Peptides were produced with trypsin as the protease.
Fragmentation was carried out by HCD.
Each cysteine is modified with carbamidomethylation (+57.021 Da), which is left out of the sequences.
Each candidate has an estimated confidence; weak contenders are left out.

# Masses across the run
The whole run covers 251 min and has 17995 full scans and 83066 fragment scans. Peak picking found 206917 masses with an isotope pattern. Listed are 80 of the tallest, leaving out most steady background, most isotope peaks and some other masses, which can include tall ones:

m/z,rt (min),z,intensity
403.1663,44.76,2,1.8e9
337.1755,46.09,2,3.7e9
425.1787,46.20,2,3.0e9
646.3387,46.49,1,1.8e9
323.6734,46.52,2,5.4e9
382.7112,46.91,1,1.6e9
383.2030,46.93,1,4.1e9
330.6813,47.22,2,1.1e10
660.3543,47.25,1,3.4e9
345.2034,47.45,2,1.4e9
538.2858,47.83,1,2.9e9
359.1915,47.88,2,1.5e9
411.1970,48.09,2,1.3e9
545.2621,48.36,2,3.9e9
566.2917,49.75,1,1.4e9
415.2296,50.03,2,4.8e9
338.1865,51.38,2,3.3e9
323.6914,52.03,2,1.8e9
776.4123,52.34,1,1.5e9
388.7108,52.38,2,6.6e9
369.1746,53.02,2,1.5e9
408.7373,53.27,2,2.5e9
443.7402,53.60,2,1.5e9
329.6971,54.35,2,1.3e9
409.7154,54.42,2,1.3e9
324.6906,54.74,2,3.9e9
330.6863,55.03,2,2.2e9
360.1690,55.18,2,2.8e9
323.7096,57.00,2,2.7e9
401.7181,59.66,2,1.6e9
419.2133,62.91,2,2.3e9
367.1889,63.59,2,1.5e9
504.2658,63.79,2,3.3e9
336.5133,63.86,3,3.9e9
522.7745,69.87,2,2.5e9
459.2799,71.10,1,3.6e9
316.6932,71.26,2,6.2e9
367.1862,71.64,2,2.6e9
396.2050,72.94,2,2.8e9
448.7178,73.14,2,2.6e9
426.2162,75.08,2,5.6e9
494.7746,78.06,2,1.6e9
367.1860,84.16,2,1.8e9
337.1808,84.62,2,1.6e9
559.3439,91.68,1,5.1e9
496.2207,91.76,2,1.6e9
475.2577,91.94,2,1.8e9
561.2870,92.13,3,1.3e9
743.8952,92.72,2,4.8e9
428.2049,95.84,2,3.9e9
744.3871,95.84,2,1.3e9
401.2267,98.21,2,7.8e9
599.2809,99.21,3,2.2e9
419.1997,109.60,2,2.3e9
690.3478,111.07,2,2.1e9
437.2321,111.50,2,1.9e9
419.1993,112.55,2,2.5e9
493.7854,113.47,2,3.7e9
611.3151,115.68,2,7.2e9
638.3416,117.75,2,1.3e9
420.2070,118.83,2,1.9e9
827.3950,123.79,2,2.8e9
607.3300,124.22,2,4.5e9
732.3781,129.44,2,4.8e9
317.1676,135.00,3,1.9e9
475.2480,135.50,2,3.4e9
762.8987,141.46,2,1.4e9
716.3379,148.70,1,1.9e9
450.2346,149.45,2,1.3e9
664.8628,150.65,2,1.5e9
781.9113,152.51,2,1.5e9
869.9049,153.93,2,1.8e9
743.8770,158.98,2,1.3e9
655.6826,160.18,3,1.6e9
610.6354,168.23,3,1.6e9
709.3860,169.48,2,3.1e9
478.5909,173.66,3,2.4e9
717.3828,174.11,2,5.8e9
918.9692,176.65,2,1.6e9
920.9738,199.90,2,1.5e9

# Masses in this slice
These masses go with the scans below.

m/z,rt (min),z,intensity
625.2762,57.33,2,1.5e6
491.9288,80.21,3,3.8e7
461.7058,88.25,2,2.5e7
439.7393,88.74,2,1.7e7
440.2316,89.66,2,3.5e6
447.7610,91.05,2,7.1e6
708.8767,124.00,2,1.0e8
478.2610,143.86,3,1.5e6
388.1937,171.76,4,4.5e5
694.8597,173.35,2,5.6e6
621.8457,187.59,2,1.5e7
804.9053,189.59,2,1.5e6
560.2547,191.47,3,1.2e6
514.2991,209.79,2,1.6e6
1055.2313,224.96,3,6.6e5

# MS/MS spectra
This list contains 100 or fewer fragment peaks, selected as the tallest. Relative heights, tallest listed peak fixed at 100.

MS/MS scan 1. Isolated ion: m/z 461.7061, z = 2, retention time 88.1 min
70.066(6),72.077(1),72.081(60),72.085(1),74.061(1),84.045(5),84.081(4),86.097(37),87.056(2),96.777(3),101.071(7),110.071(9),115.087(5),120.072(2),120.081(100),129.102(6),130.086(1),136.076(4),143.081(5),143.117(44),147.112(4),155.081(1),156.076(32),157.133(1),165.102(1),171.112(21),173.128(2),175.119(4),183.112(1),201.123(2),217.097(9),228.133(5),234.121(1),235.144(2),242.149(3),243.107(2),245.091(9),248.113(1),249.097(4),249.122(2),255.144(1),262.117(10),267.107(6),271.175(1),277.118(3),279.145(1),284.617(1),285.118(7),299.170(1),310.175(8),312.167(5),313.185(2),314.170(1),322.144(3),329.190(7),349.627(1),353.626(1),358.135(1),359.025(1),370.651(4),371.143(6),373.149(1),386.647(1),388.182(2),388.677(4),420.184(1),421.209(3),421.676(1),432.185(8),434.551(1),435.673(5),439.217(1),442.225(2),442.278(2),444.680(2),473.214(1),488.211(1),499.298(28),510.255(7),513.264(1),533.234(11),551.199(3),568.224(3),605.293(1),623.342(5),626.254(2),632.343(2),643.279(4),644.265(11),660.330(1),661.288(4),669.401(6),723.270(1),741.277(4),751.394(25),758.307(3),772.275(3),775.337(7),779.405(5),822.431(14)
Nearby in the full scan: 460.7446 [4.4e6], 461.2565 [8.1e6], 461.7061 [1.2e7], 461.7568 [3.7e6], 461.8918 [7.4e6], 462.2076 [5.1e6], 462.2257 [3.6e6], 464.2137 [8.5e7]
Annotated peaks: Imm-T (74.061), Imm-E-H2O (84.045), Imm-N (87.056), Imm-Q (101.071), Imm-H (110.071), Imm-F (120.081), y1 (156.076), a2 (234.121), b2-NH3 (245.091), b2 (262.117), y2-H2O (267.107), y2 (285.118), y5-H2O²⁺ (322.144), b3-NH3 (373.149), y3 (432.185), b4-H2O (473.214), y4 (533.234), y5-H2O (643.279), y5-NH3 (644.265), y5 (661.288), y6-NH3 (758.307), y6 (775.337)
Ranking:
* FNQTFEH (99%)

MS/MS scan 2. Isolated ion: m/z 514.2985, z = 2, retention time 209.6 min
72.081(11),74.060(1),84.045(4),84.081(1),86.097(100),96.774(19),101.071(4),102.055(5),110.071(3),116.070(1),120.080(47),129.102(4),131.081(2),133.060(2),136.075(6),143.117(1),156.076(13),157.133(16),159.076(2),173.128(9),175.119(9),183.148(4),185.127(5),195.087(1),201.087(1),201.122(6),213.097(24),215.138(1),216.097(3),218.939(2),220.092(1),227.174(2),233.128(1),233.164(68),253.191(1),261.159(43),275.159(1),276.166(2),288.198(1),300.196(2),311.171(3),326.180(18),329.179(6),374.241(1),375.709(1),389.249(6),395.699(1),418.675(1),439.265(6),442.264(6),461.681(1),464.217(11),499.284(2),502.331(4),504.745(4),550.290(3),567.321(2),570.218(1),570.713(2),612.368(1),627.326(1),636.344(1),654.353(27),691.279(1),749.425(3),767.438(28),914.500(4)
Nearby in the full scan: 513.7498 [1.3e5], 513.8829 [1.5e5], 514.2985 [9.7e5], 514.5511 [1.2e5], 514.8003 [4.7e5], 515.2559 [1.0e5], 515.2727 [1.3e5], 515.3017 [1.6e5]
Annotated peaks: Imm-Q-NH3 (84.045), Imm-L/I (86.097), Imm-Q (101.071), Imm-H (110.071), Imm-F (120.080), y1 (156.076), internal LS-CO (173.128), y2-H2O (195.087), internal LS (201.122), y2 (213.097), internal SQ (216.097), internal IL (227.174), a2 (233.164), b2 (261.159), internal LSQ-H2O (311.171), y3 (326.180), internal LSQ (329.179), b3 (374.241), y7-NH3²⁺ (375.709), y4 (439.265), internal LSQI (442.264), y5-NH3 (550.290), y5 (567.321), y6-H2O (636.344), y6 (654.353), y7-H2O (749.425), y7 (767.438), y8 (914.500)
Ranking:
* LFLSQILGH (99%)

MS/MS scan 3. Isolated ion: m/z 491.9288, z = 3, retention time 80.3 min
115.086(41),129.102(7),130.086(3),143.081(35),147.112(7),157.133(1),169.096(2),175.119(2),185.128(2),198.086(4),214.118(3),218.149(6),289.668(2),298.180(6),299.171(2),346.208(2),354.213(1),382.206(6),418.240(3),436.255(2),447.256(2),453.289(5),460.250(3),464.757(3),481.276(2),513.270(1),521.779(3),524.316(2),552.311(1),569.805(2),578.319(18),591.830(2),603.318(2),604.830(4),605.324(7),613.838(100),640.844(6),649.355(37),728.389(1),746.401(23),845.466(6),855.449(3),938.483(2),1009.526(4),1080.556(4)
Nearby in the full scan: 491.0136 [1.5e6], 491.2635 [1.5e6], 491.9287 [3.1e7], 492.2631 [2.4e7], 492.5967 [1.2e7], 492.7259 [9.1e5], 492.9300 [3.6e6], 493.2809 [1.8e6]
Annotated peaks: -
Ranking: no peptide assigned

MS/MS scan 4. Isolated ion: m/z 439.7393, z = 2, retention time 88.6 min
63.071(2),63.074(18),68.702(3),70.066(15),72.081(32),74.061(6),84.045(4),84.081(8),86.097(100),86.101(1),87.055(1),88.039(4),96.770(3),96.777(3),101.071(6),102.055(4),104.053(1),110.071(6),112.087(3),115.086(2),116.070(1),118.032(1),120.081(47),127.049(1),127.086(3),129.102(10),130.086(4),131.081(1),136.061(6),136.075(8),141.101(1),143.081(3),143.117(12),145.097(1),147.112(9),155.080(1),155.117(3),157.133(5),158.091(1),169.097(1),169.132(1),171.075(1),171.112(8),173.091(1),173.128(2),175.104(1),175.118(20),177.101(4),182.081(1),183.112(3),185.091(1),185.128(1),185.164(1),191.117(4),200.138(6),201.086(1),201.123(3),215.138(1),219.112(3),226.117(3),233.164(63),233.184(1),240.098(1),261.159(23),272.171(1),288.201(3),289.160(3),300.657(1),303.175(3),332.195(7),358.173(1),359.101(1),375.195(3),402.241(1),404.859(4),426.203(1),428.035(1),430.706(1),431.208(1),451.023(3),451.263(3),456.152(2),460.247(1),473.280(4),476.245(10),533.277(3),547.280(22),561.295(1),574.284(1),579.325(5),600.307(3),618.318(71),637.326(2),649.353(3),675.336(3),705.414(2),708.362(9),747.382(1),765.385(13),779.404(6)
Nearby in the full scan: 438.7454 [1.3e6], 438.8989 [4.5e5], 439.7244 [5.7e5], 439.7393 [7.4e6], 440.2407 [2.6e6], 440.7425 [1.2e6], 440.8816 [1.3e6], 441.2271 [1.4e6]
Annotated peaks: Imm-V (72.081), Imm-E-H2O (84.045), Imm-L/I (86.097), Imm-Q (101.071), Imm-E (102.055), Imm-R-NH3 (112.087), Imm-Y (136.075), a2 (143.117), y1-NH3 (158.091), b2 (171.112), y1 (175.118), y2 (288.201), y3 (451.263), y4 (579.325), y5 (708.362), y6 (779.404)
Ranking:
* VAEQYLR (80%)

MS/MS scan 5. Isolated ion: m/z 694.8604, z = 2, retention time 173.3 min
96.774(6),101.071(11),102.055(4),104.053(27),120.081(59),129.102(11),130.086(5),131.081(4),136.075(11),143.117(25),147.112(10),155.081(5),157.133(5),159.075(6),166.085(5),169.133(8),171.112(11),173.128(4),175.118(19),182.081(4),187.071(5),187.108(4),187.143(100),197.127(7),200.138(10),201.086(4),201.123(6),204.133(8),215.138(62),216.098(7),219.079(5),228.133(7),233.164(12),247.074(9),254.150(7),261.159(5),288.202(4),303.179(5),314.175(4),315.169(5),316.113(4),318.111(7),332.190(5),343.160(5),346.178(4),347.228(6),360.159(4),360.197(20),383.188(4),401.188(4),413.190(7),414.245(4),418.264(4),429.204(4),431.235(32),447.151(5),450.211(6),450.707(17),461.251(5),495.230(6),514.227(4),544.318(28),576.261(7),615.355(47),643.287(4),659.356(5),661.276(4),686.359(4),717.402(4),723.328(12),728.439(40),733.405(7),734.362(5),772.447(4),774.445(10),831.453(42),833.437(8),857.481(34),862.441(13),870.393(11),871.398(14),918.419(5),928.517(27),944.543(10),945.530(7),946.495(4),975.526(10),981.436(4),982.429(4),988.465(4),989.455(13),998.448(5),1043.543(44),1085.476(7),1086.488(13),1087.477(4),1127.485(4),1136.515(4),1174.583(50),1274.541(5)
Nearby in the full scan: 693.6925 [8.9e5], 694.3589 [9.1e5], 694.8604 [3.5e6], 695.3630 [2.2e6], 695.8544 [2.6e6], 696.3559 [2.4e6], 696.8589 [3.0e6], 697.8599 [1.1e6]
Annotated peaks: Imm-Q (101.071), Imm-E (102.055), Imm-M (104.053), internal DA-CO (159.075), y1 (175.118), internal DA (187.071), a2 (187.143), b2-H2O (197.127), internal AE (201.086), b2 (215.138), internal MD-CO (219.079), internal MD (247.074), y2 (303.179), internal DAE (316.113), internal MDA (318.111), b3 (346.178), internal LMD (360.159), y3 (360.197), y4 (431.235), internal MDAE (447.151), b5-H2O (514.227), y5 (544.318), y6 (615.355), y7 (728.439), y8 (857.481), y9 (928.517), y10 (1043.543), y11 (1174.583)
Ranking:
* TLMDAELALAGQR (99%)
Probable co-eluting peptide: LGMSQFFDEQGK (2+), giving y1 (147.112), b2 (171.112), y2 (204.133), y3 (332.190), y5 (576.261), y6 (723.328), y7 (870.393), y8 (998.448)

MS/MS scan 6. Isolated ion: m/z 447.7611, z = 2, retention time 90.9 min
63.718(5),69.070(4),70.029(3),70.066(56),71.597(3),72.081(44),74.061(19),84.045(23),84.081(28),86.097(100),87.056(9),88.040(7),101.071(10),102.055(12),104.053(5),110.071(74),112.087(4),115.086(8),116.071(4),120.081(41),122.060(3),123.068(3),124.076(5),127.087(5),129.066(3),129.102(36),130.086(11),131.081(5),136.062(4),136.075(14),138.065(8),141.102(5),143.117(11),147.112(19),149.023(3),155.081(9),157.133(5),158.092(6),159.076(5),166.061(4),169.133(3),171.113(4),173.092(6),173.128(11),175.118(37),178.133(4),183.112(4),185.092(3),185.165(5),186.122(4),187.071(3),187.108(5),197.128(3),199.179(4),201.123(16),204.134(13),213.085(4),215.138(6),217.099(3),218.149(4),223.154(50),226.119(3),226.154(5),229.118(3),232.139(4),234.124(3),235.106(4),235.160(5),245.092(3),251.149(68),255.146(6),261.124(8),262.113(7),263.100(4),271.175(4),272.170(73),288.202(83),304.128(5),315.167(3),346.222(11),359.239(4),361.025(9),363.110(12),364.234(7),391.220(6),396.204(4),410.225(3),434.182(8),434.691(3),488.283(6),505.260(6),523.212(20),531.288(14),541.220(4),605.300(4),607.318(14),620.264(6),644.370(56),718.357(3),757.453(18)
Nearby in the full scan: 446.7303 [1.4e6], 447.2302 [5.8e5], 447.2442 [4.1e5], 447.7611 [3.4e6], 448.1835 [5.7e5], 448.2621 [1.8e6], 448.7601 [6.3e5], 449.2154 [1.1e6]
Annotated peaks: Imm-E-H2O (84.045), Imm-L/I (86.097), Imm-N (87.056), Imm-E (102.055), Imm-H (110.071), Imm-R-NH3 (112.087), y1-NH3 (158.092), y1 (175.118), a2 (223.154), b2 (251.149), y2-NH3 (271.175), y2 (288.202), b3-H2O (346.222), b3 (364.234), y4 (531.288), b5 (607.318), y5 (644.370), y6 (757.453)
Ranking:
* HLLENLR (95%)

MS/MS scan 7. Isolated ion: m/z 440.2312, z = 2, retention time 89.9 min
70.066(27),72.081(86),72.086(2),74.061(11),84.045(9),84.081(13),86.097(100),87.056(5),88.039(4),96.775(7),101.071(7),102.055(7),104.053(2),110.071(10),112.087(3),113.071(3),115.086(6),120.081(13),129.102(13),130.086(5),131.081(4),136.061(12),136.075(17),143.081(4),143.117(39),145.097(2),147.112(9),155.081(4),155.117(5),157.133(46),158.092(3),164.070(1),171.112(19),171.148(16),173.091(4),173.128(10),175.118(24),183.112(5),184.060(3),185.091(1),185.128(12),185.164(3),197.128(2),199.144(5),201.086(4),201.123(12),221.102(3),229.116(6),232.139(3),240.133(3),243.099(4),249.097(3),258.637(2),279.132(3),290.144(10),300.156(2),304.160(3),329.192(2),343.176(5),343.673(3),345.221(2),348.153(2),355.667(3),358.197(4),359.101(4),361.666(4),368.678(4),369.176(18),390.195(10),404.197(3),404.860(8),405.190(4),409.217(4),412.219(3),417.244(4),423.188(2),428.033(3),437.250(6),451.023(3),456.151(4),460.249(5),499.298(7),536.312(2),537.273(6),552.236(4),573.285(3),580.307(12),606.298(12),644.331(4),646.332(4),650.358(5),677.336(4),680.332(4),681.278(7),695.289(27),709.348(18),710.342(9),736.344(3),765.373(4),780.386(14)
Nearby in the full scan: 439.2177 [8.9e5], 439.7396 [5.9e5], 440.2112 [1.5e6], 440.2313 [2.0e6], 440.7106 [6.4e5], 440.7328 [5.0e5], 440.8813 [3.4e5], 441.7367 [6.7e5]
Annotated peaks: Imm-V (72.081), Imm-E-H2O (84.045), Imm-L/I (86.097), Imm-E (102.055), Imm-R-NH3 (112.087), Imm-Y (136.075), a2 (143.117), y1-NH3 (158.092), b2 (171.112), y1 (175.118), b3 (300.156), y4 (580.307), y5 (709.348), y6 (780.386)
Ranking:
* VAEQ[+0.9840]YLR (30%)

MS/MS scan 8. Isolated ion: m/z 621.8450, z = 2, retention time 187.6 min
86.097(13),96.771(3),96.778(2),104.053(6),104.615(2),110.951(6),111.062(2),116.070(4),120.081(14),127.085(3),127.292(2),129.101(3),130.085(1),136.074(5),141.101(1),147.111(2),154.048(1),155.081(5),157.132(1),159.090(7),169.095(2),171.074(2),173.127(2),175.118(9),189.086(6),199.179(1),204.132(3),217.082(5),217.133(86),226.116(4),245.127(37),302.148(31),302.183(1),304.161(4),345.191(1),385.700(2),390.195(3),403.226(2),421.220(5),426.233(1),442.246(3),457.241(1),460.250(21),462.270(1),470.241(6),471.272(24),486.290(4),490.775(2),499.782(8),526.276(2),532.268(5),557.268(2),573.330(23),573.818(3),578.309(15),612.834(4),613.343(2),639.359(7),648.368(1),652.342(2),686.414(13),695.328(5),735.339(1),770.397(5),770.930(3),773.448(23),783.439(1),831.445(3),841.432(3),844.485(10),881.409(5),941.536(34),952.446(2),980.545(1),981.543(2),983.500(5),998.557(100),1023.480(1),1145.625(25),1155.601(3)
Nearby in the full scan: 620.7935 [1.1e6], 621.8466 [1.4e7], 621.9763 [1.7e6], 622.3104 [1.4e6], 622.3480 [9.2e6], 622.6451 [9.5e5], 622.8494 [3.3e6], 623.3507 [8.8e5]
Annotated peaks: Imm-L/I (86.097), Imm-F (120.081), internal GP-CO (127.085), internal PA-CO (141.101), internal GP (155.081), internal PA (169.095), y1 (175.118), a2 (217.133), internal GPA (226.116), b2 (245.127), b3 (302.148), y2 (304.161), y3 (403.226), y4 (460.250), y9-H2O²⁺ (462.270), b5 (470.241), y9²⁺ (471.272), y10-H2O²⁺ (490.775), y10²⁺ (499.782), b6 (557.268), y5 (573.330), prec-H2O²⁺ (612.834), b7-H2O (652.342), y6 (686.414), y7 (773.448), b8 (783.439), y8 (844.485), y9 (941.536), y10-H2O (980.545), y10 (998.557), y11 (1145.625)
Ranking:
* PFGPASLLGVER (99%)

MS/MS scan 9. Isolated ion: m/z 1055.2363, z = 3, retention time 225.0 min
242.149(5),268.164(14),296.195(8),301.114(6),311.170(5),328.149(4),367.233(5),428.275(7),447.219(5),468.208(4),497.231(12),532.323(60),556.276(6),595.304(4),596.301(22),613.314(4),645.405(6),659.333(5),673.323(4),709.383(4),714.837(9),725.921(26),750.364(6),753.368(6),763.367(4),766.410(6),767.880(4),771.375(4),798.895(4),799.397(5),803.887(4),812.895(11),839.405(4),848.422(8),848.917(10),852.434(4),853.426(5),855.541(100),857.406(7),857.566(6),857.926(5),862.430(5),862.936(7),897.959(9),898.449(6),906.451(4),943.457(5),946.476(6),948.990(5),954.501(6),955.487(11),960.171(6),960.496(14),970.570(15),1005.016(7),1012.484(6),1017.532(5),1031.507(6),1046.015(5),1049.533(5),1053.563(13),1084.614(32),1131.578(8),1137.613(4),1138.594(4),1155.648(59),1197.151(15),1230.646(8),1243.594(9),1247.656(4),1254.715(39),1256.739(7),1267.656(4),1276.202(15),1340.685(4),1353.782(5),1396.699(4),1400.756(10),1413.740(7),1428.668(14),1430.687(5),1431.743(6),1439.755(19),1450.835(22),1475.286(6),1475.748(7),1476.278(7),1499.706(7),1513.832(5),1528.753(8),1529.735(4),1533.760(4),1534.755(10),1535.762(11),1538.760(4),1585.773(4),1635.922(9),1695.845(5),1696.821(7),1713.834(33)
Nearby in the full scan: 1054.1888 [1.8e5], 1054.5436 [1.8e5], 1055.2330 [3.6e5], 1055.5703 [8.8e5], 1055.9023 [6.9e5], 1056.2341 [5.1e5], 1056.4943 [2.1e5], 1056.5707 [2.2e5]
Annotated peaks: b3-H2O (268.164), internal PVV (296.195), internal ENG (301.114), internal PVVA (367.233), y7²⁺ (428.275), y4 (532.323), b6-H2O (596.301), y5 (645.405), y13²⁺ (725.921), b16-H2O²⁺ (848.422), b16-NH3²⁺ (848.917), y7 (855.541), b18-H2O²⁺ (946.476), b18²⁺ (955.487), y26³⁺ (960.171), b19²⁺ (1005.016), y28³⁺ (1017.532), y9 (1084.614), y10 (1155.648), y11 (1254.715), y12 (1353.782), y26²⁺ (1439.755), y13 (1450.835), y27²⁺ (1475.286), y15 (1635.922), b16-H2O (1695.845), b16-NH3 (1696.821), b16 (1713.834)
Ranking:
* LTAP[+15.9949]SQGTPIRFENGQPVVADNPIIPFIR (35%)

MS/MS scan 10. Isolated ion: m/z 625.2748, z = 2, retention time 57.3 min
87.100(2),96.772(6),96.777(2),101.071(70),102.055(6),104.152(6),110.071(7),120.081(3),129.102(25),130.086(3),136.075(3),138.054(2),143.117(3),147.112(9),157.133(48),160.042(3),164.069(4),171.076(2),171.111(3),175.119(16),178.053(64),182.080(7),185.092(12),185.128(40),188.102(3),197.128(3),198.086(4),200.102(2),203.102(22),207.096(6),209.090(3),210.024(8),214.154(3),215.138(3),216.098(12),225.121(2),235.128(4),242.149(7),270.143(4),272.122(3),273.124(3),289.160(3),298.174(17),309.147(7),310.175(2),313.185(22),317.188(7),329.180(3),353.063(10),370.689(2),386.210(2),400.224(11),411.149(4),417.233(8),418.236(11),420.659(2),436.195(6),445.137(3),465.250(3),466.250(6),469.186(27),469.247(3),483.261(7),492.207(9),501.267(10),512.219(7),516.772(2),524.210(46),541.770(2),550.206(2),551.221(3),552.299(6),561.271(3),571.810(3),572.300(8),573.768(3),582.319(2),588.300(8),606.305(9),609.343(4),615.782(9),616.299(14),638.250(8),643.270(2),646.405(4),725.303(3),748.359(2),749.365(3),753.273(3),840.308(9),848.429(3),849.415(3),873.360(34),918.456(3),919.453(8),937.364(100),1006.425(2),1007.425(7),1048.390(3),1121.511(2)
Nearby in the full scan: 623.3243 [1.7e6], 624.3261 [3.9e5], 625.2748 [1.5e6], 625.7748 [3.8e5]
Annotated peaks: Imm-Q (101.071), a2 (157.133), y1 (175.119), b2 (185.128), y3 (289.160), b3 (313.185), y8²⁺ (420.659), y4 (436.195), y9²⁺ (469.186), y10-H2O²⁺ (524.210), y5 (551.221), y6 (638.250), y7 (753.273), y8 (840.308), y9-CH4SO (873.360), y9 (937.364), y10-NH3 (1048.390)
Ranking:
* AIQPSDSDM[+15.9949]GGR (99%)

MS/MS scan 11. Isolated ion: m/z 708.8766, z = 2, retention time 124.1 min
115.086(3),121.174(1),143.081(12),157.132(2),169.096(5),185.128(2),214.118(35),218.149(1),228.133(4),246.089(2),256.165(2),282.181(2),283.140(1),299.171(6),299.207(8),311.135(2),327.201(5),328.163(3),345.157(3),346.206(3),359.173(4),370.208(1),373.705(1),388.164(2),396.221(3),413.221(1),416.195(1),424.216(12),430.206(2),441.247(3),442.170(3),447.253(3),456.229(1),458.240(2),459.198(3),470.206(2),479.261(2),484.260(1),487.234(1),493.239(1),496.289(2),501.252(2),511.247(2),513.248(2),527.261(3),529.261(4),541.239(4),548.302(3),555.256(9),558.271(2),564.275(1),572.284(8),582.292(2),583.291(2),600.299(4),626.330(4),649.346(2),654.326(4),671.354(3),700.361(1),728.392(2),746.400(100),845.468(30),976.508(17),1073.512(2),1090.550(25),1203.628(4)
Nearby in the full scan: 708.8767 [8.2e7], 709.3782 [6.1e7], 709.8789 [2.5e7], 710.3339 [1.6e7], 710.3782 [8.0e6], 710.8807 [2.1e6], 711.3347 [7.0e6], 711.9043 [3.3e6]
Annotated peaks: a2 (115.086), b2 (143.081), internal AL-CO (157.132), internal AL (185.128), b3 (214.118), y2 (218.149), internal LN (228.133), internal NM (246.089), internal AAL (256.165), internal ALN (299.171), a4 (299.207), b4 (327.201), internal NMV (345.157), y4 (346.206), internal LNM (359.173), internal AALN (370.208), y8²⁺ (373.705), b5-NH3 (424.216), b5 (441.247), y5 (447.253), internal LNMV (458.240), internal PTTTGA (529.261), y6 (548.302), b6-NH3 (555.256), b6 (572.284), y7 (649.346), b7-NH3 (654.326), b7 (671.354), prec-NH3²⁺ (700.361), y8-H2O (728.392), y8 (746.400), y9 (845.468), y10 (976.508), y11-NH3 (1073.512), y11 (1090.550), y12 (1203.628)
Ranking:
* AAALNMVPTTTGAAK (99%)

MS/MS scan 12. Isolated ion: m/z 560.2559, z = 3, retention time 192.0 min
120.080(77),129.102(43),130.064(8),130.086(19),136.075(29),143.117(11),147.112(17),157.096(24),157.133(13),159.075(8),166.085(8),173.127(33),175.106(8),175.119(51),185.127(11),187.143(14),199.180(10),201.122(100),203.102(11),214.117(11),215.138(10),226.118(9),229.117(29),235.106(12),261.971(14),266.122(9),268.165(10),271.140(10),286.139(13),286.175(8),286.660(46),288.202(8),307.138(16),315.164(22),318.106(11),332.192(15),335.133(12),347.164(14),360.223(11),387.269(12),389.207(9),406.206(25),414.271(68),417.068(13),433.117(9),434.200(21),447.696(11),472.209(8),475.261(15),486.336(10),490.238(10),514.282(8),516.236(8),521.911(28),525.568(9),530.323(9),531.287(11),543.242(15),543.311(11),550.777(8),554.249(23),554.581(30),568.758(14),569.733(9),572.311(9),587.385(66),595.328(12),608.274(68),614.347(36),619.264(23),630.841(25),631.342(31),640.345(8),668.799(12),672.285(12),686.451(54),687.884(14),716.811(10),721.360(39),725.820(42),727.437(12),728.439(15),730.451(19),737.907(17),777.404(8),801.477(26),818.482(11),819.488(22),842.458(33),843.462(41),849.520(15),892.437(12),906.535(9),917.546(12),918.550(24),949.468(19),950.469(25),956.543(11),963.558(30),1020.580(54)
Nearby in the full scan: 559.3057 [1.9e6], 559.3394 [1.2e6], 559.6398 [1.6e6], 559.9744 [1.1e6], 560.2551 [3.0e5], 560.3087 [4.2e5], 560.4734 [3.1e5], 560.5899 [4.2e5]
Annotated peaks: y1 (175.119), a2 (201.122), b2 (229.117), a3 (315.164), y3 (472.209), y13³⁺ (521.911), y4 (543.242), prec-H2O³⁺ (554.249), prec-NH3³⁺ (554.581), y9²⁺ (569.733), y10²⁺ (619.264), y11²⁺ (668.799), y5 (672.285), y12-H2O²⁺ (716.811), y12²⁺ (725.820)
Ranking:
* DLNVVVSELEACHR + a calcium ion in place of two protons (+37.947 Da) (site open) (75%)

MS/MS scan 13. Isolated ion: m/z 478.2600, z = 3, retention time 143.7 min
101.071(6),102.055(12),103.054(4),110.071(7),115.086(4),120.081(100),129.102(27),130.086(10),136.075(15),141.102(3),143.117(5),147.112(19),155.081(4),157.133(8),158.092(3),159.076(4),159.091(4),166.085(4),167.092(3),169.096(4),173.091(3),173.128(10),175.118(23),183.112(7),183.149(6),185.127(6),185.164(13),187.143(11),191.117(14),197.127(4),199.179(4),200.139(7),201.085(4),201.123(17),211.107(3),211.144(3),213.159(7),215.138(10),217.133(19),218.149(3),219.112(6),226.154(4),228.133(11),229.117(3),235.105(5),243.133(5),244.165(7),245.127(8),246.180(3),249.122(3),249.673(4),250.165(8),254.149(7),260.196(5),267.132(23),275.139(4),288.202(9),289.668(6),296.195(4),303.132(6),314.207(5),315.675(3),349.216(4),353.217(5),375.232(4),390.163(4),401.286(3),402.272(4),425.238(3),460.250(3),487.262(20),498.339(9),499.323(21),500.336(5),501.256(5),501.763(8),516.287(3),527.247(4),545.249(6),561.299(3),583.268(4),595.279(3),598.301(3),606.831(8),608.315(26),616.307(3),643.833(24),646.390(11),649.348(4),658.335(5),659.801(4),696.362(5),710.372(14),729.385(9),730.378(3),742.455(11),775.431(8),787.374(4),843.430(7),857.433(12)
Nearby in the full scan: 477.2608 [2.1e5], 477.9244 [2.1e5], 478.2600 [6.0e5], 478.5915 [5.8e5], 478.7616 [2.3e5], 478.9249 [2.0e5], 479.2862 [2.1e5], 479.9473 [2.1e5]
Annotated peaks: Imm-E (102.055), Imm-F (120.081), y1-H2O (129.102), y1-NH3 (130.086), y1 (147.112), y3²⁺ (173.128), b2-NH3 (183.112), b2 (200.139), y2 (246.180), y5²⁺ (250.165), internal PGV (254.149), internal PGVV (353.217), y4 (402.272), y5 (499.323), b5-H2O (527.247), b5 (545.249), y11-H2O²⁺ (608.315), b12²⁺ (643.833), y6 (646.390), b6 (658.335), y7 (775.431), b7 (787.374)
Ranking:
* AKEDTLEFPGVVK (99%)

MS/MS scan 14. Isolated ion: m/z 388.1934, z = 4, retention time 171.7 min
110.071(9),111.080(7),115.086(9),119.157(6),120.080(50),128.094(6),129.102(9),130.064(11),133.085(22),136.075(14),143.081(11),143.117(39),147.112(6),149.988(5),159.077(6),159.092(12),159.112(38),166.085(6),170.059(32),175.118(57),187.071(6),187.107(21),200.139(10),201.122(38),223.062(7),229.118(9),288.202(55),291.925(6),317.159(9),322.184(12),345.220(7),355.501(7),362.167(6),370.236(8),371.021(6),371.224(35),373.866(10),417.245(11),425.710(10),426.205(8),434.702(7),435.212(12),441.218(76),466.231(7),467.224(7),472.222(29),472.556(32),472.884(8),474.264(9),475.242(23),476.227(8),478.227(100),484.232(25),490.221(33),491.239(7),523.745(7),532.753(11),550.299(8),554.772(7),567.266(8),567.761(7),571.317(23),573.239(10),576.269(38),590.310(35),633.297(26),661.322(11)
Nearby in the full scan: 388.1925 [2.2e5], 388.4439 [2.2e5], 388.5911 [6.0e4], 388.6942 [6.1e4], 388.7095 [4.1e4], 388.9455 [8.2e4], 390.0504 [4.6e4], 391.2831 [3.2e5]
Annotated peaks: -
Ranking: not identified

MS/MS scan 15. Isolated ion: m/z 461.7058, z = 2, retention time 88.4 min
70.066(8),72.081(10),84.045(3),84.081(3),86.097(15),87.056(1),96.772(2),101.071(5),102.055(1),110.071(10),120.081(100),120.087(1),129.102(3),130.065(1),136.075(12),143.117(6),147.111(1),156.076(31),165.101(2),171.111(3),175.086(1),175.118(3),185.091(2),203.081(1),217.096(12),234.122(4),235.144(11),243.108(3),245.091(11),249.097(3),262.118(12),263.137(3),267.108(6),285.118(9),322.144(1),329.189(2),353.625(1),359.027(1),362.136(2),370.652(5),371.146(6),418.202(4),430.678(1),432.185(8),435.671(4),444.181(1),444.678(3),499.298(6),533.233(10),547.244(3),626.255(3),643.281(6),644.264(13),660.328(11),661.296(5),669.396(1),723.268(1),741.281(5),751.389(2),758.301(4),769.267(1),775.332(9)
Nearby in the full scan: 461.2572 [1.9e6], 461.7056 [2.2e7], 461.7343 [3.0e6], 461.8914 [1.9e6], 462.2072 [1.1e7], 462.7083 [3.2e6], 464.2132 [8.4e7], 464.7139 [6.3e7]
The same precursor as scan 1 and at about the same time. Shared peaks include scan 1's b2, y1, y2, y3, y4, y5 and y6.
Annotated peaks: Imm-E-H2O (84.045), Imm-N (87.056), Imm-Q (101.071), Imm-E (102.055), Imm-H (110.071), Imm-F (120.081), y1 (156.076), a2 (234.122), internal NQ (243.108), b2-NH3 (245.091), b2 (262.118), y2-H2O (267.108), y2 (285.118), y5-H2O²⁺ (322.144), y3 (432.185), y4 (533.233), y5-H2O (643.281), y5-NH3 (644.264), y5 (661.296), y6-NH3 (758.301), y6 (775.332)
Ranking:
* FNQTFEH (99%)

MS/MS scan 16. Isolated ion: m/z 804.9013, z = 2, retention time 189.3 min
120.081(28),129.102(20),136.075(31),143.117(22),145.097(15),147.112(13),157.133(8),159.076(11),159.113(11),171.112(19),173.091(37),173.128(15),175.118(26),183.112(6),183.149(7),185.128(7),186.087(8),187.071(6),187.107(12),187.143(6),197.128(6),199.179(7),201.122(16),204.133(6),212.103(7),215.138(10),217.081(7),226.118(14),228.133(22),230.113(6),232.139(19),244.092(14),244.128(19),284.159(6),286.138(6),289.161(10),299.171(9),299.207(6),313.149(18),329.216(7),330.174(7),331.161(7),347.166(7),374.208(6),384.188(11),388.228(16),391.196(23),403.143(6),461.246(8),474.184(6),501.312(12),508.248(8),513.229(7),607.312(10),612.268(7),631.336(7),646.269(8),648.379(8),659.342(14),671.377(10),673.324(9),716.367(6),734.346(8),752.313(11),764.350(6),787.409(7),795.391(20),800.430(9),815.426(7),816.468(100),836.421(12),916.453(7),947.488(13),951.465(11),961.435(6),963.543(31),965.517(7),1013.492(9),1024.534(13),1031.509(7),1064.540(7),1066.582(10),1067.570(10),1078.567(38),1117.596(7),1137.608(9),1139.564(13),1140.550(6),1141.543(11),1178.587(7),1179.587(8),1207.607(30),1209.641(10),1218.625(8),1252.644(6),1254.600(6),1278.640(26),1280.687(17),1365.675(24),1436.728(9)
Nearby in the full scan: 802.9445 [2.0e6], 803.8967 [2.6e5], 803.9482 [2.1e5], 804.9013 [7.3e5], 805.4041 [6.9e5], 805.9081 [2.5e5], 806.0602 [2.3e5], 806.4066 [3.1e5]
Annotated peaks: Imm-F (120.081), a2 (145.097), b2 (173.091), y1 (175.118), internal AAS-H2O (212.103), b3-H2O (226.118), internal AAS (230.113), b3 (244.128), y2 (289.161), b4-H2O (313.149), b4 (331.161), b5-H2O (384.188), y3 (388.228), internal SAED (403.143), y4 (501.312), b6-H2O (513.229), b7 (646.269), y5 (648.379), y7 (816.468), b10 (961.435), y8 (963.543), y9 (1078.567), y10 (1207.607), y11 (1278.640), y12 (1365.675), y13 (1436.728)
Ranking:
* TAASAEDFPAFIVNR (99%)

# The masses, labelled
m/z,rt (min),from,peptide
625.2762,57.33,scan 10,AIQPSDSDM[+15.9949]GGR
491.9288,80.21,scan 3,not assigned
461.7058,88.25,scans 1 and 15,FNQTFEH
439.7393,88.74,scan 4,VAEQYLR (uncertain)
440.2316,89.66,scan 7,VAEQ[+0.9840]YLR (only a guess)
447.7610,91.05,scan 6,HLLENLR
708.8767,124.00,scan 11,AAALNMVPTTTGAAK
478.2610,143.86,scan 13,AKEDTLEFPGVVK
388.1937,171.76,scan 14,not assigned
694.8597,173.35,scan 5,TLMDAELALAGQR
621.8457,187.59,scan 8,PFGPASLLGVER
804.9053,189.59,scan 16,TAASAEDFPAFIVNR
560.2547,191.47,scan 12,"DLNVVVSELEACHR, carrying a calcium ion in place of two protons (+37.947 Da) at an undetermined site (uncertain)"
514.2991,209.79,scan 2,LFLSQILGH
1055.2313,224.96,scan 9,LTAP[+15.9949]SQGTPIRFENGQPVVADNPIIPFIR (only a guess)